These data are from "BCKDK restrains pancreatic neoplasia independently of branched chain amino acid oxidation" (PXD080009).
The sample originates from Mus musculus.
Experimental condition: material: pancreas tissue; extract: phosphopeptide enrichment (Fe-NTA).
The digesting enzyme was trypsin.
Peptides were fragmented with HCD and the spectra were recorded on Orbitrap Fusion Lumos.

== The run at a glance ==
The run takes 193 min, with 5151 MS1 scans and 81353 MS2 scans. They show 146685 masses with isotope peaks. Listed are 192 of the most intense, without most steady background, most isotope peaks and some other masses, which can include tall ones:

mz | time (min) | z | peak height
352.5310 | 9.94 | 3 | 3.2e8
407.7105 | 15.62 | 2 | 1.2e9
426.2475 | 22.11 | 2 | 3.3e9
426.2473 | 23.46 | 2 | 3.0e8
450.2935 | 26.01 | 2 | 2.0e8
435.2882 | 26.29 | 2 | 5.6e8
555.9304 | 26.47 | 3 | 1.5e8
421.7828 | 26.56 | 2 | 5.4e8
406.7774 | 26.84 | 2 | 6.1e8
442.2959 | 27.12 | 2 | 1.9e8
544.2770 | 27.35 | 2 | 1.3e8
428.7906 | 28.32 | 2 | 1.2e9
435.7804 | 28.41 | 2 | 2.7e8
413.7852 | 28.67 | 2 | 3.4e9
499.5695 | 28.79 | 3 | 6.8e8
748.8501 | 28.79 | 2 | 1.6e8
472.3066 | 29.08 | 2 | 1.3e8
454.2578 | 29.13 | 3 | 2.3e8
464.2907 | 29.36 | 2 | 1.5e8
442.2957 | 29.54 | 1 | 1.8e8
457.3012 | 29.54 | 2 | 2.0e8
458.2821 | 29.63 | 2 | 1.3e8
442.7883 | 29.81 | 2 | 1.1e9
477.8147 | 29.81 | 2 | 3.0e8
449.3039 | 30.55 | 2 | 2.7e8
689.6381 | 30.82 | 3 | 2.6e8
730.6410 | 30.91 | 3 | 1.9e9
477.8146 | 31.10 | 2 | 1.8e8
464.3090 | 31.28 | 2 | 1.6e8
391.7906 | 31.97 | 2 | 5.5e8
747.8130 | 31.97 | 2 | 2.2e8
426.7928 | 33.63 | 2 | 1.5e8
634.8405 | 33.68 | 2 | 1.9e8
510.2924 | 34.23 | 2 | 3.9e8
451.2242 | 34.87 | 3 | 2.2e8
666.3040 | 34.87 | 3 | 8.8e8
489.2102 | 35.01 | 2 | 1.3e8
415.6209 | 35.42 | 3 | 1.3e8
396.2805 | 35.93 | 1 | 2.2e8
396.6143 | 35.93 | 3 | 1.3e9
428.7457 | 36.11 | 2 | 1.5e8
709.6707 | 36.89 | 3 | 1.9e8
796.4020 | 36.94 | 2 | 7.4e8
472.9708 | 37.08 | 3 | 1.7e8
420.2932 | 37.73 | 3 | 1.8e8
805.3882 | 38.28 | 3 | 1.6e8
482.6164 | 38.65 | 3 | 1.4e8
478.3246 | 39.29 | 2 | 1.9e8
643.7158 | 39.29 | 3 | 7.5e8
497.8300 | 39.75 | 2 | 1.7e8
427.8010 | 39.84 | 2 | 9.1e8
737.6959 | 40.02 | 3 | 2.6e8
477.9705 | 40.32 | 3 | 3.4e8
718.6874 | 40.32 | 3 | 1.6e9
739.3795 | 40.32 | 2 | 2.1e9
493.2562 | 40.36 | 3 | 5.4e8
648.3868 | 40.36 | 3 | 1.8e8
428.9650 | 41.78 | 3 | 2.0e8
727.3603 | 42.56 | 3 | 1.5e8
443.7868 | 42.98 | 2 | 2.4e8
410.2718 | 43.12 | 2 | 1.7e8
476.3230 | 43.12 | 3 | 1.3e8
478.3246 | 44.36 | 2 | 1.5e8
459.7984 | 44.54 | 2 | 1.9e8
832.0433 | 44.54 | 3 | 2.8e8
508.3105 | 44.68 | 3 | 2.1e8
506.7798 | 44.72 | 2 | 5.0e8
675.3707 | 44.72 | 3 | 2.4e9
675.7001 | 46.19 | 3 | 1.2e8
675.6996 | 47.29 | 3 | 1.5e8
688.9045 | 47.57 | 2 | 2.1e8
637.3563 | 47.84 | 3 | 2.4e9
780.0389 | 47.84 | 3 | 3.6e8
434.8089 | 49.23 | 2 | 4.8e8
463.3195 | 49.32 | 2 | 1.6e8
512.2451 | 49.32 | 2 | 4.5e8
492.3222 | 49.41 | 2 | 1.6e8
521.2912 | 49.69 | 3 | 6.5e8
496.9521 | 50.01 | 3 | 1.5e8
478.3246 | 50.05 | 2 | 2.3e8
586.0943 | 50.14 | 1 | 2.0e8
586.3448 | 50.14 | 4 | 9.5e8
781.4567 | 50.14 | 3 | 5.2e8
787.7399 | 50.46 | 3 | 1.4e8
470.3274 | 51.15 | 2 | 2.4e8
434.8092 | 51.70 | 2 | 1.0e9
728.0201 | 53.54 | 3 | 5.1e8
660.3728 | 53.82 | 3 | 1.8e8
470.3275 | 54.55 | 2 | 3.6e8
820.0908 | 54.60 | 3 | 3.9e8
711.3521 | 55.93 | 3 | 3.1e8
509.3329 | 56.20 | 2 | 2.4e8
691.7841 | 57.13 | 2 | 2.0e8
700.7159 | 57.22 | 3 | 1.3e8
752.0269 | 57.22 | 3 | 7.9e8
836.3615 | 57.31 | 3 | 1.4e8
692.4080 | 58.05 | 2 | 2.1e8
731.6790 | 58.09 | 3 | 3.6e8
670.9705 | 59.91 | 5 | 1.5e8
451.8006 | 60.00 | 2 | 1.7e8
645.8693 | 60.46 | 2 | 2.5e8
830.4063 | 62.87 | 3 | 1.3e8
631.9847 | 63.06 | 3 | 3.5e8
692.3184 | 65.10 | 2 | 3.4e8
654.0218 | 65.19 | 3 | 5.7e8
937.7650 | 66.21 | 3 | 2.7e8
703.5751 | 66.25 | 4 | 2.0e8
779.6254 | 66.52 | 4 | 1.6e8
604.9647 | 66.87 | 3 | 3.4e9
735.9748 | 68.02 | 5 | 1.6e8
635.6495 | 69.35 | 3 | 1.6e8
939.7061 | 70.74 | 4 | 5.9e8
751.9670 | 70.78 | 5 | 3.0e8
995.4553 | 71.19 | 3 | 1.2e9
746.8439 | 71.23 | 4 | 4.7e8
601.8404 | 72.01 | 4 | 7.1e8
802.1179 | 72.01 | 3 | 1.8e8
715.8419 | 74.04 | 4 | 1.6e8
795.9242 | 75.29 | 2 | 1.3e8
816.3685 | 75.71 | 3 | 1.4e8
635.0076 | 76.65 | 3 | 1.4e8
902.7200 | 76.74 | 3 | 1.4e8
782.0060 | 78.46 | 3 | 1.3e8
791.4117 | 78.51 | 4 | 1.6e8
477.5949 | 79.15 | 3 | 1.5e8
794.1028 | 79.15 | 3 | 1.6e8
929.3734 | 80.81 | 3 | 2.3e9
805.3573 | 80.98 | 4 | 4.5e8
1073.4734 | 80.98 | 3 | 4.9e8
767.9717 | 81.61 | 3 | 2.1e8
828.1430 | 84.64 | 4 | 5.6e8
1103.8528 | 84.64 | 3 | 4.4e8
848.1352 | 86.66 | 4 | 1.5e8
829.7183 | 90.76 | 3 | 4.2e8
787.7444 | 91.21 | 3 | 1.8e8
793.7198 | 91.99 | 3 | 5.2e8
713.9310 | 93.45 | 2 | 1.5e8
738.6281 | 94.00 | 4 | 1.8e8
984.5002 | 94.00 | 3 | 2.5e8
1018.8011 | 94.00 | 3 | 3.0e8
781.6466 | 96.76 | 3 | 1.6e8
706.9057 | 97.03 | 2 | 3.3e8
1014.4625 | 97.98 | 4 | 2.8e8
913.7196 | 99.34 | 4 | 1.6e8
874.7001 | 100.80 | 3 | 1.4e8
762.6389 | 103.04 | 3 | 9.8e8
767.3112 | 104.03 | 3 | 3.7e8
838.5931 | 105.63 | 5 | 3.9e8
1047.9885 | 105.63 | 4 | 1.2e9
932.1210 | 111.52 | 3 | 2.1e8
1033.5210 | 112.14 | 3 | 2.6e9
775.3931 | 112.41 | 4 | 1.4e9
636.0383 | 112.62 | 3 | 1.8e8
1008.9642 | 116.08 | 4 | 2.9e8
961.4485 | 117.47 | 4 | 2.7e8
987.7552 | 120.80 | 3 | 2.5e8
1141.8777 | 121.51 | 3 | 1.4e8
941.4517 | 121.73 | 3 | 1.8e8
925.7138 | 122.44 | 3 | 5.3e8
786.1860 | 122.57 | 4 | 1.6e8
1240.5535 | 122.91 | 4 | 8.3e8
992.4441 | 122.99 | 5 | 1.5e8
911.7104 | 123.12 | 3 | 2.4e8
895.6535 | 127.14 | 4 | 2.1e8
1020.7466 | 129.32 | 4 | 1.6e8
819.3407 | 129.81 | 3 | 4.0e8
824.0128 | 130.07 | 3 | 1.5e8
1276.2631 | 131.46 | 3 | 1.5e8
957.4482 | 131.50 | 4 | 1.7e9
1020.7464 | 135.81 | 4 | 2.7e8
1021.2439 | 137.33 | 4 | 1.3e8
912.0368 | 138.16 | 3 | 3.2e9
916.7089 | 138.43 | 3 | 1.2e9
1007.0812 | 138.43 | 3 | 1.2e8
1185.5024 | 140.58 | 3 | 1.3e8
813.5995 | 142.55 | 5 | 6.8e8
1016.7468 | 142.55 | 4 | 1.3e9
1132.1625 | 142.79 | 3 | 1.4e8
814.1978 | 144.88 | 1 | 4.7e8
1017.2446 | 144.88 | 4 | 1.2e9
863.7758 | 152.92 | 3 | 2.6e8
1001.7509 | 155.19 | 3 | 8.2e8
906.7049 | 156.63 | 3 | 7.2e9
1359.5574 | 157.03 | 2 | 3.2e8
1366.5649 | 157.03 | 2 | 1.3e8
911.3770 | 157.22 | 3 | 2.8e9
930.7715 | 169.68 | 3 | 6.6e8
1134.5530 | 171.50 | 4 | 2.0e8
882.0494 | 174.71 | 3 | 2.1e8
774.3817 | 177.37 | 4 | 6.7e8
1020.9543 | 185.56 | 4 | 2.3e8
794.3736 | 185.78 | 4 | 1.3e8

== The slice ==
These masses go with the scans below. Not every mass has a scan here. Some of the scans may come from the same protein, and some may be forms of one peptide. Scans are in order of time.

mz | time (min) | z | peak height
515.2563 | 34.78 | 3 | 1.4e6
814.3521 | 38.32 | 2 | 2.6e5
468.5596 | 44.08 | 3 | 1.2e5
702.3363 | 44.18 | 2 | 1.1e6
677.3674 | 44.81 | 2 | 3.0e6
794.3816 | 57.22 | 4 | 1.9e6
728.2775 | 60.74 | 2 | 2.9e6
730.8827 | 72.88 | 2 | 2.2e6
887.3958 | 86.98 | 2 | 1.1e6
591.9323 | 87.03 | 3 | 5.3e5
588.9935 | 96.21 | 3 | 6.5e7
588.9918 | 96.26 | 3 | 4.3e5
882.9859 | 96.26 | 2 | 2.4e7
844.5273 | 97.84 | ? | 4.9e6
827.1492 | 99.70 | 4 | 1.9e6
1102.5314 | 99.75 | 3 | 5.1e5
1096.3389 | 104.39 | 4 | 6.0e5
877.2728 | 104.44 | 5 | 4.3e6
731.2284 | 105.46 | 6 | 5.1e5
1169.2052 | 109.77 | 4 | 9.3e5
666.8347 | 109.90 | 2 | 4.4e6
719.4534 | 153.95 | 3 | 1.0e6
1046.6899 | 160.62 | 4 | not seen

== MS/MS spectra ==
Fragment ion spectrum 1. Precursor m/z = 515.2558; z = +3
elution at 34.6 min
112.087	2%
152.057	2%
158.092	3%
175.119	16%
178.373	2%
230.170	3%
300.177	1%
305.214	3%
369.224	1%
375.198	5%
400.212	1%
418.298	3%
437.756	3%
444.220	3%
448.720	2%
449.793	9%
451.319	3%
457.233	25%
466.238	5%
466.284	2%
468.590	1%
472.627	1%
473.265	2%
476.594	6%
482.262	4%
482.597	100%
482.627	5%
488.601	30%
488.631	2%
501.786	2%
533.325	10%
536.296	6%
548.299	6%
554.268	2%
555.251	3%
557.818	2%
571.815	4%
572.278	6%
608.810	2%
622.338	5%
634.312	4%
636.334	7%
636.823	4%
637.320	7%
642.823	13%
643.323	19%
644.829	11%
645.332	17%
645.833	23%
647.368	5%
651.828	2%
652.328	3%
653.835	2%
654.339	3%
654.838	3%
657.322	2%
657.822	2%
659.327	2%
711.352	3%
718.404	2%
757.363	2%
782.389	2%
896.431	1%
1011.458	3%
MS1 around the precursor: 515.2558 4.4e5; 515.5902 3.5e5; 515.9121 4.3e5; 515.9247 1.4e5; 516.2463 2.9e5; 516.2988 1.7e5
Candidates, best first:
  [+304.2071]-LDNARQS[+79.9663]AER (0.99)
Fragment ions: 175.119 -> y(1); 375.198 -> y(3); 418.298 -> b(1); 533.325 -> b(2); 647.368 -> b(3); 718.404 -> b(4); 437.756 -> b(5)(2+); 501.786 -> b(6)(2+); 158.092 -> y(1)-NH3; 444.220 -> y(4)-H3PO4; 572.278 -> y(5)-H3PO4; 400.212 -> y(7)-H3PO4(2+); 457.233 -> y(8)-H3PO4(2+); 536.296 -> b(7)-H3PO4(2+); 571.815 -> b(8)-H3PO4(2+); 636.334 -> b(9)-H3PO4(2+); 482.597 -> prec-H3PO4(3+); 112.087 -> imm. R-NH3; 305.214 -> whole tag

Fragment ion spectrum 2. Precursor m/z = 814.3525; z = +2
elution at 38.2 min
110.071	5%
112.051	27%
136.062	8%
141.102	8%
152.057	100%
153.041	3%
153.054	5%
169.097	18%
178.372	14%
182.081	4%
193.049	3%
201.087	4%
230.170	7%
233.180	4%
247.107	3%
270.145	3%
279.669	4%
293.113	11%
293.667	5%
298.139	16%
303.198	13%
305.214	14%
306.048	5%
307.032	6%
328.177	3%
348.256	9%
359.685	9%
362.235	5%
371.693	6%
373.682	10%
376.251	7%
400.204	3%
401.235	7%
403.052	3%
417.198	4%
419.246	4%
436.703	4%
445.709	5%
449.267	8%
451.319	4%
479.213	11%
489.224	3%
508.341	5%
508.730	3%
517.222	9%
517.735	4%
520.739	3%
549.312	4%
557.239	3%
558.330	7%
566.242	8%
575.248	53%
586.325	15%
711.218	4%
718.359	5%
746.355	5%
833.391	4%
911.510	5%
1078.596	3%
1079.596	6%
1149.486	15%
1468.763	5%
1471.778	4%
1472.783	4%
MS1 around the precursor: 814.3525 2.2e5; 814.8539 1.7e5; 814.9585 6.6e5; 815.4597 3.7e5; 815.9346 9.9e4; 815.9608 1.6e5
Candidates, best first:
  [+304.2071]-GSHC[+57.0215]SGSGDPAEY (0.99)
Fragment ions: 182.081 -> y(1); 479.213 -> y(4); 362.235 -> b(1); 449.267 -> b(2); 586.325 -> b(3); 746.355 -> b(4); 833.391 -> b(5); 445.709 -> b(6)(2+); 489.224 -> b(7)(2+); 517.735 -> b(8)(2+); 1149.486 -> b(9); 575.248 -> b(9)(2+); 293.113 -> y(2)-H2O; 436.703 -> b(6)-H2O(2+); 508.730 -> b(8)-H2O(2+); 566.242 -> b(9)-H2O(2+); 558.330 -> a(3); 718.359 -> a(4); 298.139 -> internal PAE; 110.071 -> imm. H; 305.214 -> whole tag

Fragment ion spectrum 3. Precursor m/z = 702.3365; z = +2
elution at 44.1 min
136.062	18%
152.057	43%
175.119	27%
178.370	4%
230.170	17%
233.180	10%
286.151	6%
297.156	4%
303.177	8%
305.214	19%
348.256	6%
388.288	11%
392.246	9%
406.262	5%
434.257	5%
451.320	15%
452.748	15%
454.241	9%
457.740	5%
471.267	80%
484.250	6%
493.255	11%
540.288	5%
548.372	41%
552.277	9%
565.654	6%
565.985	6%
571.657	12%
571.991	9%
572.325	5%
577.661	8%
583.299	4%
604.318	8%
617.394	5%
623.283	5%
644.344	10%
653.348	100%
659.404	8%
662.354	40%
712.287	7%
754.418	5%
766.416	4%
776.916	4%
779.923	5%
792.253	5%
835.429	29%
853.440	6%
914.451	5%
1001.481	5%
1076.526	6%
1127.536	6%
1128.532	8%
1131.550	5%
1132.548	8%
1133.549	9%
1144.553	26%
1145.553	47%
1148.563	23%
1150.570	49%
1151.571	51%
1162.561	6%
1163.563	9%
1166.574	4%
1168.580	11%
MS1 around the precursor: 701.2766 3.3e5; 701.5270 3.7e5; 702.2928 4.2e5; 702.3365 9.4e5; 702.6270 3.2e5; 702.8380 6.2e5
Candidates, best first:
  [+304.2071]-SC[+57.0215]TLS[+79.9663]PAQR (0.99)
Fragment ions: 175.119 -> y(1); 303.177 -> y(2); 471.267 -> y(4); 392.246 -> b(1); 552.277 -> b(2); 766.416 -> b(4); 286.151 -> y(2)-NH3; 454.241 -> y(4)-NH3; 540.288 -> y(5)-H3PO4; 754.418 -> y(7)-H3PO4; 914.451 -> y(8)-H3PO4; 835.429 -> b(5)-H3PO4; 653.348 -> prec-H3PO4(2+); 297.156 -> internal PAQ; 305.214 -> whole tag

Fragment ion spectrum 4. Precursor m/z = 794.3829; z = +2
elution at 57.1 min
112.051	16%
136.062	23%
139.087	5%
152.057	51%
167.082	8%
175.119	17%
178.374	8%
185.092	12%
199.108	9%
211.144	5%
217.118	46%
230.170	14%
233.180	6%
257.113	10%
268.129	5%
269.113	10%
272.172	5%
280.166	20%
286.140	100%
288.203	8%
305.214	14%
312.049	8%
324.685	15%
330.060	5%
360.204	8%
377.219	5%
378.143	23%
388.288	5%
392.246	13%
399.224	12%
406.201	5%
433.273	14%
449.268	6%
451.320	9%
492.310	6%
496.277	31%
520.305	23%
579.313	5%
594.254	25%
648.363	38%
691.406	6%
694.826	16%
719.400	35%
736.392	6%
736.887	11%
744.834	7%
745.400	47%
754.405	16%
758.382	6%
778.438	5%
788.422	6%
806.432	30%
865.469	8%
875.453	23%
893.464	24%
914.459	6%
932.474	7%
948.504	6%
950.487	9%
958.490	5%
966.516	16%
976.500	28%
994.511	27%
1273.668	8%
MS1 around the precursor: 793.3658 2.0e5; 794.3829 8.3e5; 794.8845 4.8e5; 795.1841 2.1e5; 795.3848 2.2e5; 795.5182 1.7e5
Candidates, best first:
  [+304.2071]-SGAQASSTPLS[+79.9663]PT (0.99)
Fragment ions: 217.118 -> y(2); 594.254 -> y(5); 392.246 -> b(1); 449.268 -> b(2); 520.305 -> b(3); 648.363 -> b(4); 719.400 -> b(5); 806.432 -> b(6); 893.464 -> b(7); 994.511 -> b(8); 199.108 -> y(2)-H2O; 286.140 -> y(3)-H3PO4; 399.224 -> y(4)-H3PO4; 496.277 -> y(5)-H3PO4; 788.422 -> b(6)-H2O; 875.453 -> b(7)-H2O; 976.500 -> b(8)-H2O; 1273.668 -> b(11)-H3PO4; 492.310 -> a(3); 691.406 -> a(5); 778.438 -> a(6); 865.469 -> a(7); 966.516 -> a(8); 745.400 -> prec-H3PO4(2+); 211.144 -> internal PL; 378.143 -> internal PLS[+79.9663]; 305.214 -> whole tag

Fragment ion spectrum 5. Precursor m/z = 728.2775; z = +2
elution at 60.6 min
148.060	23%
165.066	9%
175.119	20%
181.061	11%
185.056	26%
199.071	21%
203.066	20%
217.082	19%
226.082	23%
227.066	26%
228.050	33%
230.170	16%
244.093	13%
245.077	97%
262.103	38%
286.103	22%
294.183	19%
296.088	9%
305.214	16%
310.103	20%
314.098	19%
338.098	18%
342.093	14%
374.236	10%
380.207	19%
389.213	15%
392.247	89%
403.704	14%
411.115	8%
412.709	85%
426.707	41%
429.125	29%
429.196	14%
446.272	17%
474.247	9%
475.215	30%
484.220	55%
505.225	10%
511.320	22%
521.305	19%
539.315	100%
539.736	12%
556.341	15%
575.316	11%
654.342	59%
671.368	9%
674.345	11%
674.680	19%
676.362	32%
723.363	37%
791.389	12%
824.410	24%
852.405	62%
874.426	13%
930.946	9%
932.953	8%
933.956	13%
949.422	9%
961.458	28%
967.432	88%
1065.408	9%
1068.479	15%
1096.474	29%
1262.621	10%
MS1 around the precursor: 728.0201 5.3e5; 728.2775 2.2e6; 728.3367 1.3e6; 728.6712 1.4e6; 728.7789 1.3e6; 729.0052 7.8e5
Candidates, best first:
  [+304.2071]-SFDS[+79.9663]EDENE (0.99)
Fragment ions: 148.060 -> y(1); 262.103 -> y(2); 392.247 -> b(1); 539.315 -> b(2); 654.342 -> b(3); 1065.408 -> b(6); 244.093 -> y(2)-H2O; 245.077 -> y(2)-NH3; 521.305 -> b(2)-H2O; 723.363 -> b(4)-H3PO4; 852.405 -> b(5)-H3PO4; 967.432 -> b(6)-H3PO4; 1096.474 -> b(7)-H3PO4; 511.320 -> a(2); 305.214 -> whole tag

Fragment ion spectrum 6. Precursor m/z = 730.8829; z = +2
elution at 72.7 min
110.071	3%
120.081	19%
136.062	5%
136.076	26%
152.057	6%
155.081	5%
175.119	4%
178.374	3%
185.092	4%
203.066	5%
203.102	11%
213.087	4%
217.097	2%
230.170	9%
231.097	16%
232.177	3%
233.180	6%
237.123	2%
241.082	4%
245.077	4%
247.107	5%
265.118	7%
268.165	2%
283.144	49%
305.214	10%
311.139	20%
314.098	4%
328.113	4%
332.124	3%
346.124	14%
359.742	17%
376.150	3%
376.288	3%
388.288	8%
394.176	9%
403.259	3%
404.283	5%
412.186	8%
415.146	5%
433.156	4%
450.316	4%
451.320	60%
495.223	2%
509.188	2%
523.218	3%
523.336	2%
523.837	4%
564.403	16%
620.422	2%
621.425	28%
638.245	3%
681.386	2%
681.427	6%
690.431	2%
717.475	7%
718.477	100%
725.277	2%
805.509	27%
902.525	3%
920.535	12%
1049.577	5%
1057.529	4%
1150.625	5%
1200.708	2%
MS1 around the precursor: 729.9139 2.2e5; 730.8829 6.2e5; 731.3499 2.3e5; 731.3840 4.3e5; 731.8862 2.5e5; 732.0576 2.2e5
Candidates, best first:
  FYTEDSPGLK[+304.2071] (0.99)
Fragment ions: 451.320 -> y(1); 564.403 -> y(2); 621.425 -> y(3); 718.477 -> y(4); 805.509 -> y(5); 403.259 -> y(5)(2+); 920.535 -> y(6); 1049.577 -> y(7); 1150.625 -> y(8); 311.139 -> b(2); 412.186 -> b(3); 902.525 -> y(6)-H2O; 394.176 -> b(3)-H2O; 523.218 -> b(4)-H2O; 638.245 -> b(5)-H2O; 725.277 -> b(6)-H2O; 283.144 -> a(2); 155.081 -> internal PG; 185.092 -> internal SP; 203.066 -> internal DS; 203.102 -> internal TE-CO; 213.087 -> internal TE-H2O; 231.097 -> internal TE; 237.123 -> internal YT-CO; 245.077 -> internal ED; 247.107 -> internal YT-H2O; 265.118 -> internal YT; 268.165 -> internal PGL; 328.113 -> internal TED-H2O; 346.124 -> internal TED; 433.156 -> internal TEDS; 509.188 -> internal YTED; 120.081 -> imm. F; 136.076 -> imm. Y; 305.214 -> whole tag

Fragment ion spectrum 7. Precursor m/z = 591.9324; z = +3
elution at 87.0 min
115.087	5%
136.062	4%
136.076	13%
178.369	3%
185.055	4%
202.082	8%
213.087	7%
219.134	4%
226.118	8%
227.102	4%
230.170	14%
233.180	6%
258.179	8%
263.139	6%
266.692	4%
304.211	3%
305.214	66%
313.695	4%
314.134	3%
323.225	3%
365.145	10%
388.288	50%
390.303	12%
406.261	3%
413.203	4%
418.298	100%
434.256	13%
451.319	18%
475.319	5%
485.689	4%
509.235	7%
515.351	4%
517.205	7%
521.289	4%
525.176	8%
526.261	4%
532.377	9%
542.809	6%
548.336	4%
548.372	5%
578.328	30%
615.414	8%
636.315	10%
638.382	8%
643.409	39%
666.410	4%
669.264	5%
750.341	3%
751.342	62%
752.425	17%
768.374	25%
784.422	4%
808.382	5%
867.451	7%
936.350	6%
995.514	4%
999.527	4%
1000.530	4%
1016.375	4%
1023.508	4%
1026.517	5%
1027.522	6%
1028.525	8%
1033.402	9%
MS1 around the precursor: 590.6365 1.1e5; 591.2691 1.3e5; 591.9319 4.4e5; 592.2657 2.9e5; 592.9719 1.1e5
Candidates, best first:
  [+304.2071]-LPQPPEGQC[+57.0215]YS[+79.9663]N (0.90)
Fragment ions: 418.298 -> b(1); 515.351 -> b(2); 643.409 -> b(3); 202.082 -> y(2)-H3PO4; 365.145 -> y(3)-H3PO4; 525.176 -> y(4)-H3PO4; 936.350 -> y(8)-H3PO4; 1033.402 -> y(9)-H3PO4; 390.303 -> a(1); 615.414 -> a(3); 509.235 -> internal PPEGQ; 669.264 -> internal PPEGQC[+57.0215]; 136.076 -> imm. Y; 305.214 -> whole tag

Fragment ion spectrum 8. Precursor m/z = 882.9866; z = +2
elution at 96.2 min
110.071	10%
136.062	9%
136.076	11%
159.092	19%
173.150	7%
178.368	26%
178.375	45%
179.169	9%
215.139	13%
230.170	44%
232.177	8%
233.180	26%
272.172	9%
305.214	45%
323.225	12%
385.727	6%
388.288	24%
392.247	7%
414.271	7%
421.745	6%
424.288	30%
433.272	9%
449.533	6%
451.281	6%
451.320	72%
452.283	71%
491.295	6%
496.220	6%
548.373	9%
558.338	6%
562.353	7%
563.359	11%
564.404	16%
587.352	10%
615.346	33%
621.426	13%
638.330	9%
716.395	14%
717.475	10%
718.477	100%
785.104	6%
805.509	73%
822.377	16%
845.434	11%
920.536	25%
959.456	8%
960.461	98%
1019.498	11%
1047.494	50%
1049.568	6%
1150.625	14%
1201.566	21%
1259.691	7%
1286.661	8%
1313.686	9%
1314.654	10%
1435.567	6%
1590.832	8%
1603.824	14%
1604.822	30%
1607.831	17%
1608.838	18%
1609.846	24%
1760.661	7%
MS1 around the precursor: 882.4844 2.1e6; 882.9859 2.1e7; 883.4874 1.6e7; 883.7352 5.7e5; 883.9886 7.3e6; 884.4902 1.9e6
Relative to scan 6, this peptide measures about 304.21 Da heavier. The peaks in common include that scan's y(1), y(2), y(3), y(4), y(5), y(6) and y(8). Shifted by that mass: scan 6's b(2) to 615.346, b(3) to 716.395.
Candidates, best first:
  [+304.2071]-FYTEDSPGLK[+304.2071] (0.99)
Fragment ions: 451.320 -> y(1); 564.404 -> y(2); 621.426 -> y(3); 718.477 -> y(4); 805.509 -> y(5); 920.536 -> y(6); 1150.625 -> y(8); 1313.686 -> y(9); 452.283 -> b(1); 615.346 -> b(2); 716.395 -> b(3); 845.434 -> b(4); 960.461 -> b(5); 1047.494 -> b(6); 1201.566 -> b(8); 1314.654 -> b(9); 424.288 -> a(1); 587.352 -> a(2); 1019.498 -> a(6); 1286.661 -> a(9); 136.076 -> imm. Y; 305.214 -> whole tag

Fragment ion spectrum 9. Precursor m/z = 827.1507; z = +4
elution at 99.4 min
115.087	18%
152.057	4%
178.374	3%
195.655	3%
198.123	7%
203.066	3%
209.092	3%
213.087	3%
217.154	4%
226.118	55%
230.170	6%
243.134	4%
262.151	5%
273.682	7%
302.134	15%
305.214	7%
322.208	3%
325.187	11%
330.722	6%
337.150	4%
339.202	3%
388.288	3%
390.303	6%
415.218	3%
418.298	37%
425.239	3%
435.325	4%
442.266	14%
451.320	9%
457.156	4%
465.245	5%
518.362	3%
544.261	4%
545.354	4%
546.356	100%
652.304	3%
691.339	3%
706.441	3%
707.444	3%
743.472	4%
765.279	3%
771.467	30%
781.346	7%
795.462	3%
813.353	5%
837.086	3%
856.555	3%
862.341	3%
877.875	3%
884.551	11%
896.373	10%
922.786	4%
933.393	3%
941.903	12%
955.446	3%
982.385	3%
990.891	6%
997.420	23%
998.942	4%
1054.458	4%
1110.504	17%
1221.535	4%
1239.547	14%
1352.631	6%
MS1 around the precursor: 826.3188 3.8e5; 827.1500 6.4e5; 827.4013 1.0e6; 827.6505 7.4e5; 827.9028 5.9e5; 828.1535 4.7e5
Candidates, best first:
  [+304.2071]-IQPQLPDEDGNHS[+79.9663]DK[+304.2071]EDEQPQVV (0.90)
Fragment ions: 217.154 -> y(2); 442.266 -> y(4); 418.298 -> b(1); 546.356 -> b(2); 771.467 -> b(4); 884.551 -> b(5); 955.446 -> b(19)(3+); 425.239 -> y(4)-NH3; 390.303 -> a(1); 518.362 -> a(2); 743.472 -> a(4); 856.555 -> a(5); 325.187 -> internal PQV; 339.202 -> internal PQL; 457.156 -> internal PDED; 305.214 -> whole tag

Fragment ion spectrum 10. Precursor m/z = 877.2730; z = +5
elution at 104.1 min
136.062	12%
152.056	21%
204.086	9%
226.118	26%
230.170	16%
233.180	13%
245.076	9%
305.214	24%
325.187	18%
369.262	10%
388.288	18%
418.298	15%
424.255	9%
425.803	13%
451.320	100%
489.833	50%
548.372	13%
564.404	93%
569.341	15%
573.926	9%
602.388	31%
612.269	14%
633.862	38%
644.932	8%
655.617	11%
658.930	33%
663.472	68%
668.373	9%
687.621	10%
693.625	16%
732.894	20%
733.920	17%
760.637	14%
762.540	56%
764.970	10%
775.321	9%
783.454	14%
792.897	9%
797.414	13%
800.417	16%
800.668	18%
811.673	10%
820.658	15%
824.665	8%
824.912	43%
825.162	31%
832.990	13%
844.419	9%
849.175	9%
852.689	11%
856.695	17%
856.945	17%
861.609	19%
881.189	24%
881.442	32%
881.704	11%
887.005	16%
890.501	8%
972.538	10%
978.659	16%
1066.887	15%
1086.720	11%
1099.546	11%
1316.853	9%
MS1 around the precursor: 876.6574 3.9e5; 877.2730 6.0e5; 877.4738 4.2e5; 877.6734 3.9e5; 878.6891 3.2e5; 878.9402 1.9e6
Candidates, best first:
  [+304.2071]-K[+304.2071]IQPQLPDEDGNHS[+79.9663]DK[+304.2071]EDEQPQVVVLK[+304.2071] (0.99)
Fragment ions: 451.320 -> y(1); 564.404 -> y(2); 663.472 -> y(3); 762.540 -> y(4); 861.609 -> y(5); 1086.720 -> y(7); 369.262 -> b(1)(2+); 425.803 -> b(2)(2+); 978.659 -> b(3); 489.833 -> b(3)(2+); 602.388 -> b(5)(2+); 1316.853 -> b(6); 658.930 -> b(6)(2+); 764.970 -> b(8)(2+); 887.005 -> b(10)(2+); 972.538 -> b(12)(2+); 1099.546 -> b(20)(3+); 226.118 -> internal QP; 245.076 -> internal DE; 325.187 -> internal PQV; 424.255 -> internal PQVV; 305.214 -> whole tag

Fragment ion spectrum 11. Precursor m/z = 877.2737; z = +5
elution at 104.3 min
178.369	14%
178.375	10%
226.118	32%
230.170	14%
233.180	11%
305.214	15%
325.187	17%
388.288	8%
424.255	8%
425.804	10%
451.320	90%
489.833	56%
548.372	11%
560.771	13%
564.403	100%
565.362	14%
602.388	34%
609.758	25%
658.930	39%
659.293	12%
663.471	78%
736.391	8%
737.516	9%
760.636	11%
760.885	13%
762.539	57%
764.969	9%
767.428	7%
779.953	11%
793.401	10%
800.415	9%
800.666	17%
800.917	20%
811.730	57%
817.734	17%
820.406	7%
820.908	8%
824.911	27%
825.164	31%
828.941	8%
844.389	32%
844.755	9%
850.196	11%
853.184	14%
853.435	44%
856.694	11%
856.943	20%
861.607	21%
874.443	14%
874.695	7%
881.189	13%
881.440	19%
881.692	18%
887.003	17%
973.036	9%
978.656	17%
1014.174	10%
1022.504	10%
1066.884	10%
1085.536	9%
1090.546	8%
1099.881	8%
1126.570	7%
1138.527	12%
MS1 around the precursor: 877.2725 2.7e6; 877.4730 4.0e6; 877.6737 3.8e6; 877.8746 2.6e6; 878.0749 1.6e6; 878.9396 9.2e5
The same precursor as scan 10 and at about the same time. Shared peaks include that scan's b(6)(2+), b(8)(2+), b(10)(2+), y(1), y(2), y(3), y(4) and y(5).
Candidates, best first:
  [+304.2071]-K[+304.2071]IQPQLPDEDGNHS[+79.9663]DK[+304.2071]EDEQPQVVVLK[+304.2071] (0.90)
Fragment ions: 451.320 -> y(1); 564.403 -> y(2); 663.471 -> y(3); 762.539 -> y(4); 861.607 -> y(5); 737.516 -> b(1); 425.804 -> b(2)(2+); 978.656 -> b(3); 489.833 -> b(3)(2+); 602.388 -> b(5)(2+); 658.930 -> b(6)(2+); 764.969 -> b(8)(2+); 887.003 -> b(10)(2+); 226.118 -> internal QP; 325.187 -> internal PQV; 424.255 -> internal PQVV; 305.214 -> whole tag

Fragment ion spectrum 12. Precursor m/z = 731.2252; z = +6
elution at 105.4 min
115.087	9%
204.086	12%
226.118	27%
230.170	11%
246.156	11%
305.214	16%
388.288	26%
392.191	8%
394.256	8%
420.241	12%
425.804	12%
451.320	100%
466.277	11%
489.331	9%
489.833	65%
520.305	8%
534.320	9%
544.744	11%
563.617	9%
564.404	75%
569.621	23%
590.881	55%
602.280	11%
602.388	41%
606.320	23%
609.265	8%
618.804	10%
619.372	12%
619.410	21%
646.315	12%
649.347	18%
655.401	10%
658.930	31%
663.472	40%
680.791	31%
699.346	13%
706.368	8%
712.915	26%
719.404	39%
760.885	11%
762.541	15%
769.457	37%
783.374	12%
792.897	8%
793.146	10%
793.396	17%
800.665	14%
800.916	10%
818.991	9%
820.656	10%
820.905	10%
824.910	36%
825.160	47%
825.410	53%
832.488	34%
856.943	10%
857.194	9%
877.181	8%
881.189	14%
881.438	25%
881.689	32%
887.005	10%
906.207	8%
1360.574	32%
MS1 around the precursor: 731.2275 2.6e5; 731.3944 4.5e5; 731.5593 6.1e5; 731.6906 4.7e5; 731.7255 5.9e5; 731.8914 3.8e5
The same neutral mass as scan 10, at another charge. Recurring here: that scan's b(3)(2+), b(5)(2+), b(6)(2+), b(10)(2+), y(1), y(2), y(3) and y(4).
Candidates, best first:
  [+304.2071]-K[+304.2071]IQPQLPDEDGNHS[+79.9663]DK[+304.2071]EDEQPQVVVLK[+304.2071] (0.90)
Fragment ions: 451.320 -> y(1); 564.404 -> y(2); 663.472 -> y(3); 762.541 -> y(4); 425.804 -> b(2)(2+); 489.833 -> b(3)(2+); 602.388 -> b(5)(2+); 658.930 -> b(6)(2+); 887.005 -> b(10)(2+); 305.214 -> whole tag

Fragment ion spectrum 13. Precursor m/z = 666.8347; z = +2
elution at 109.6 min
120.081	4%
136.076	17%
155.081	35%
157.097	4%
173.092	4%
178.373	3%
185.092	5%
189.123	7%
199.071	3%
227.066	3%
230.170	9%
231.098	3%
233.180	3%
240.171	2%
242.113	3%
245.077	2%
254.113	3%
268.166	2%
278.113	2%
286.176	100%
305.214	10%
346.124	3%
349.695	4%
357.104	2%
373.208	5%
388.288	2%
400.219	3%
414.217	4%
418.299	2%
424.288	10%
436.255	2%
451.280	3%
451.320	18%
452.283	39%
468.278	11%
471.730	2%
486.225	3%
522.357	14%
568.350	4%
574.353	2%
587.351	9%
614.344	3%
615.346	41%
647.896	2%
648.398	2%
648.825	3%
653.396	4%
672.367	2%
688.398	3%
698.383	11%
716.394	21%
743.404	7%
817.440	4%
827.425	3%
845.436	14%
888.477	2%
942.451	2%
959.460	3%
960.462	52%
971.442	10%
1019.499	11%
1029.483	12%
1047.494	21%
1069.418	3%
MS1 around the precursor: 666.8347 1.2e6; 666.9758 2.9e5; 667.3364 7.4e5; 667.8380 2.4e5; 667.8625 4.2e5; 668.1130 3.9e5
Against scan 8, this peptide measures about 432.30 Da lighter. Shared peaks include scan 8's b(1), b(2), b(3), b(4), b(5) and b(6). Moved by the same mass: scan 8's y(3) to 189.123 (y(2) here), y(4) to 286.176 (y(3) here), y(5) to 373.208 (y(4) here).
Candidates, best first:
  [+304.2071]-FYTEDSPGL (0.99)
Fragment ions: 189.123 -> y(2); 286.176 -> y(3); 373.208 -> y(4); 452.283 -> b(1); 615.346 -> b(2); 716.394 -> b(3); 845.436 -> b(4); 960.462 -> b(5); 1047.494 -> b(6); 268.166 -> y(3)-H2O; 698.383 -> b(3)-H2O; 827.425 -> b(4)-H2O; 942.451 -> b(5)-H2O; 1029.483 -> b(6)-H2O; 424.288 -> a(1); 587.351 -> a(2); 688.398 -> a(3); 817.440 -> a(4); 1019.499 -> a(6); 155.081 -> internal PG; 157.097 -> internal SP-CO; 185.092 -> internal SP; 227.066 -> internal ED-H2O; 231.098 -> internal TE; 242.113 -> internal SPG; 245.077 -> internal ED; 346.124 -> internal TED; 120.081 -> imm. F; 136.076 -> imm. Y; 305.214 -> whole tag

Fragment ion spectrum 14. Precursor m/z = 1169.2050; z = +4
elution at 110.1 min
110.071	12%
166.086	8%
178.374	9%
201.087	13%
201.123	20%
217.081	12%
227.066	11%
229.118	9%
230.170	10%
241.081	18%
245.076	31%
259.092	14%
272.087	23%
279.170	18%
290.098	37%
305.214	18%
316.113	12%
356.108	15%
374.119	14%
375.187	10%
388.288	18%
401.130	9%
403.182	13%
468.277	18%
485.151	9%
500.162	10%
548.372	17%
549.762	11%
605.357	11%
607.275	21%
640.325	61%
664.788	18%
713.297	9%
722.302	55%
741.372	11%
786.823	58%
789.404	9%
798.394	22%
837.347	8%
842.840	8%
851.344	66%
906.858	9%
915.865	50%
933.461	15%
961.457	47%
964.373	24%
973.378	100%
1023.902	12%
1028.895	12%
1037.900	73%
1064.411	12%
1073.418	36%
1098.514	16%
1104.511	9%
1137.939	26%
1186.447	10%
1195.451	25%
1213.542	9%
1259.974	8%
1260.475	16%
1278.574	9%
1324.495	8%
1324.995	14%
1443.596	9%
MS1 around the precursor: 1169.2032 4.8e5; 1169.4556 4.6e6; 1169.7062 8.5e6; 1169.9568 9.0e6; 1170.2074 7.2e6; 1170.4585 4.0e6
Candidates, best first: unidentified

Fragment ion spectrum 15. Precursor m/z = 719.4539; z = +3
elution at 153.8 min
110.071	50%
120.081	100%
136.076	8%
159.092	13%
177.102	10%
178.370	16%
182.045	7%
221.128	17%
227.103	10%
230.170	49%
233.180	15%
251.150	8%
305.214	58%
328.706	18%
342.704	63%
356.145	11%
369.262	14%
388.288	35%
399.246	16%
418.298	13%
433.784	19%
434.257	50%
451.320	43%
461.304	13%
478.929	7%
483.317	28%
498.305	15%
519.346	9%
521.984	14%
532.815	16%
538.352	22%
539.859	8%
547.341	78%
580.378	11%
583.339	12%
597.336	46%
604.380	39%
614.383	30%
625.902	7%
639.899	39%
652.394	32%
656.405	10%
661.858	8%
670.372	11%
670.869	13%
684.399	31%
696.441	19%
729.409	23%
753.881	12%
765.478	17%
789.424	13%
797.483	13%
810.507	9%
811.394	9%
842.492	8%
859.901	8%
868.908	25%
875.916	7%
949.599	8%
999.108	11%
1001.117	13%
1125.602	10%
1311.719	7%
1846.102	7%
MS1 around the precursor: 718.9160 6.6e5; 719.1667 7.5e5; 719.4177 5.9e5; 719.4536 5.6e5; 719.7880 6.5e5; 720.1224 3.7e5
Candidates, best first:
  [+304.2071]-LK[+304.2071]DLEALLNSK[+304.2071] (0.99)
Fragment ions: 451.320 -> y(1); 538.352 -> y(2); 652.394 -> y(3); 765.478 -> y(4); 949.599 -> y(6); 418.298 -> b(1); 483.317 -> b(3)(2+); 539.859 -> b(4)(2+); 604.380 -> b(5)(2+); 639.899 -> b(6)(2+); 696.441 -> b(7)(2+); 305.214 -> whole tag
Looks chimeric with: [+304.2071]-EIHLWFK[+304.2071]PEELIDYK[+304.2071]/4 at m/z 718.92, with 547.341 -> b(2); 614.383 -> y(2); 684.399 -> b(3); 729.409 -> y(3); 797.483 -> b(4); 842.492 -> y(4)

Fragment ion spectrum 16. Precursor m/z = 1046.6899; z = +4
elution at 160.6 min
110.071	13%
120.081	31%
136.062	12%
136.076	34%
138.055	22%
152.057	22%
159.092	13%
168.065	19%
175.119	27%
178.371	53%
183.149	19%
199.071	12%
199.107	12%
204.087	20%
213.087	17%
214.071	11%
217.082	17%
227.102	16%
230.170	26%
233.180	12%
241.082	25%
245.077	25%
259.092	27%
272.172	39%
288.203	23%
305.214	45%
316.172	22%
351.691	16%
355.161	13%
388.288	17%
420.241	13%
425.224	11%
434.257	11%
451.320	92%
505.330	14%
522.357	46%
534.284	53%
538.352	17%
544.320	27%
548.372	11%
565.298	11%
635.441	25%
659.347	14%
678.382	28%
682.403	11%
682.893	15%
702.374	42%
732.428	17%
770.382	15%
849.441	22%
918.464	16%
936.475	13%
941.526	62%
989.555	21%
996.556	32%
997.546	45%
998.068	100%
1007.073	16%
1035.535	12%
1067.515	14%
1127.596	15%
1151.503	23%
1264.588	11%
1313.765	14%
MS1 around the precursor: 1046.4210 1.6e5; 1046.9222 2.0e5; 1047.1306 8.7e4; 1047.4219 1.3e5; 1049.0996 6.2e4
Candidates, best first:
  [+304.2071]-DNPAFSMLNDSDDDVIY[+79.9663]GSDY[+79.9663]EEMPLQNGQAIR (0.30)
  [+304.2071]-DNPAFSMLNDS[+79.9663]DDDVIYGS[+79.9663]DYEEMPLQNGQAIR (0.25)
  [+304.2071]-DNPAFSMLNDS[+79.9663]DDDVIYGSDY[+79.9663]EEMPLQNGQAIR (0.15)
  [+304.2071]-DNPAFSMLNDS[+79.9663]DDDVIY[+79.9663]GSDYEEMPLQNGQAIR (0.10)
These differ only in where the modification sits.
Fragment ions (top candidate): 175.119 -> y(1); 288.203 -> y(2); 544.320 -> y(5); 996.556 -> y(9); 1127.596 -> y(10); 420.241 -> b(1); 534.284 -> b(2); 702.374 -> b(4); 849.441 -> b(5); 936.475 -> b(6); 1067.515 -> b(7); 918.464 -> b(6)-H2O; 120.081 -> imm. F; 136.076 -> imm. Y; 305.214 -> whole tag

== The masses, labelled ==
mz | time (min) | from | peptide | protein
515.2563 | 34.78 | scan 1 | [+304.2071]-LDNARQS[+79.9663]AER | Lmna
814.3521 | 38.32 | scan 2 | [+304.2071]-GSHC[+57.0215]SGSGDPAEY | Lmna
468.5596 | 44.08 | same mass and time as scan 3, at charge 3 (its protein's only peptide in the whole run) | [+304.2071]-SC[+57.0215]TLS[+79.9663]PAQR | Cbfa2t3 (rests on one peptide)
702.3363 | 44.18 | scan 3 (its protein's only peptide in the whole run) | [+304.2071]-SC[+57.0215]TLS[+79.9663]PAQR | Cbfa2t3 (rests on one peptide)
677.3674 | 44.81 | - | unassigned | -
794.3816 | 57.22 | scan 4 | [+304.2071]-SGAQASSTPLS[+79.9663]PT | Lmna
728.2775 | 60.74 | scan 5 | [+304.2071]-SFDS[+79.9663]EDENE | Uncharacterized protein KIAA1143 homolog (Q8K039)
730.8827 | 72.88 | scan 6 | FYTEDSPGLK[+304.2071] | Sec61b
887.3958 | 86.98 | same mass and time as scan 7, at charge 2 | [+304.2071]-LPQPPEGQC[+57.0215]YS[+79.9663]N | Ube2v1
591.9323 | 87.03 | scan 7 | [+304.2071]-LPQPPEGQC[+57.0215]YS[+79.9663]N | Ube2v1
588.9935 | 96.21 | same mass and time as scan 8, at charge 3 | [+304.2071]-FYTEDSPGLK[+304.2071] | Sec61b
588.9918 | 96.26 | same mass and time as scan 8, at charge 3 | [+304.2071]-FYTEDSPGLK[+304.2071] | Sec61b
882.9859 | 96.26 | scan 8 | [+304.2071]-FYTEDSPGLK[+304.2071] | Sec61b
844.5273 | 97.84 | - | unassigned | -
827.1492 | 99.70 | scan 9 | [+304.2071]-IQPQLPDEDGNHS[+79.9663]DK[+304.2071]EDEQPQVV | Uncharacterized protein KIAA1143 homolog (Q8K039)
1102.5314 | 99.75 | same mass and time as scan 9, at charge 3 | [+304.2071]-IQPQLPDEDGNHS[+79.9663]DK[+304.2071]EDEQPQVV | Uncharacterized protein KIAA1143 homolog (Q8K039)
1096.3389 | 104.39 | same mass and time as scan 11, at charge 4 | [+304.2071]-K[+304.2071]IQPQLPDEDGNHS[+79.9663]DK[+304.2071]EDEQPQVVVLK[+304.2071] | Uncharacterized protein KIAA1143 homolog (Q8K039)
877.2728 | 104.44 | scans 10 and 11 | [+304.2071]-K[+304.2071]IQPQLPDEDGNHS[+79.9663]DK[+304.2071]EDEQPQVVVLK[+304.2071] | Uncharacterized protein KIAA1143 homolog (Q8K039)
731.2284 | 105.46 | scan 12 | [+304.2071]-K[+304.2071]IQPQLPDEDGNHS[+79.9663]DK[+304.2071]EDEQPQVVVLK[+304.2071] | Uncharacterized protein KIAA1143 homolog (Q8K039)
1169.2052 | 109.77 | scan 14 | unassigned | -
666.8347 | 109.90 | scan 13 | [+304.2071]-FYTEDSPGL | Sec61b
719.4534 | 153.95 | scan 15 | [+304.2071]-LK[+304.2071]DLEALLNSK[+304.2071] | Lmna
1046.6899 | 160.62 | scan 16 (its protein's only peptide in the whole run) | [+304.2071]-DNPAFSMLNDSDDDVIY[+79.9663]GSDY[+79.9663]EEMPLQNGQAIR (only a guess) | Tmem181a, if the peptide is right (rests on one peptide)

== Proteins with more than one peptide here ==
- Scans 1, 2, 4 and 15: 4 peptides of Prelamin-A/C (Lmna, P48678). These scans cover residues 12-24, 134-144, 271-280 and 569-581 of its 665 residues.
- Scans 5, 9, 10, 11 and 12: 3 peptides of Uncharacterized protein KIAA1143 homolog (Q8K039). These scans cover residues 37-63 and 147-155 of its 155 residues.
- Scans 6, 8 and 13: 2 peptides of Protein transport protein Sec61 subunit beta (Sec61b, Q9CQS8). These scans cover residues 58-67 of its 96 residues.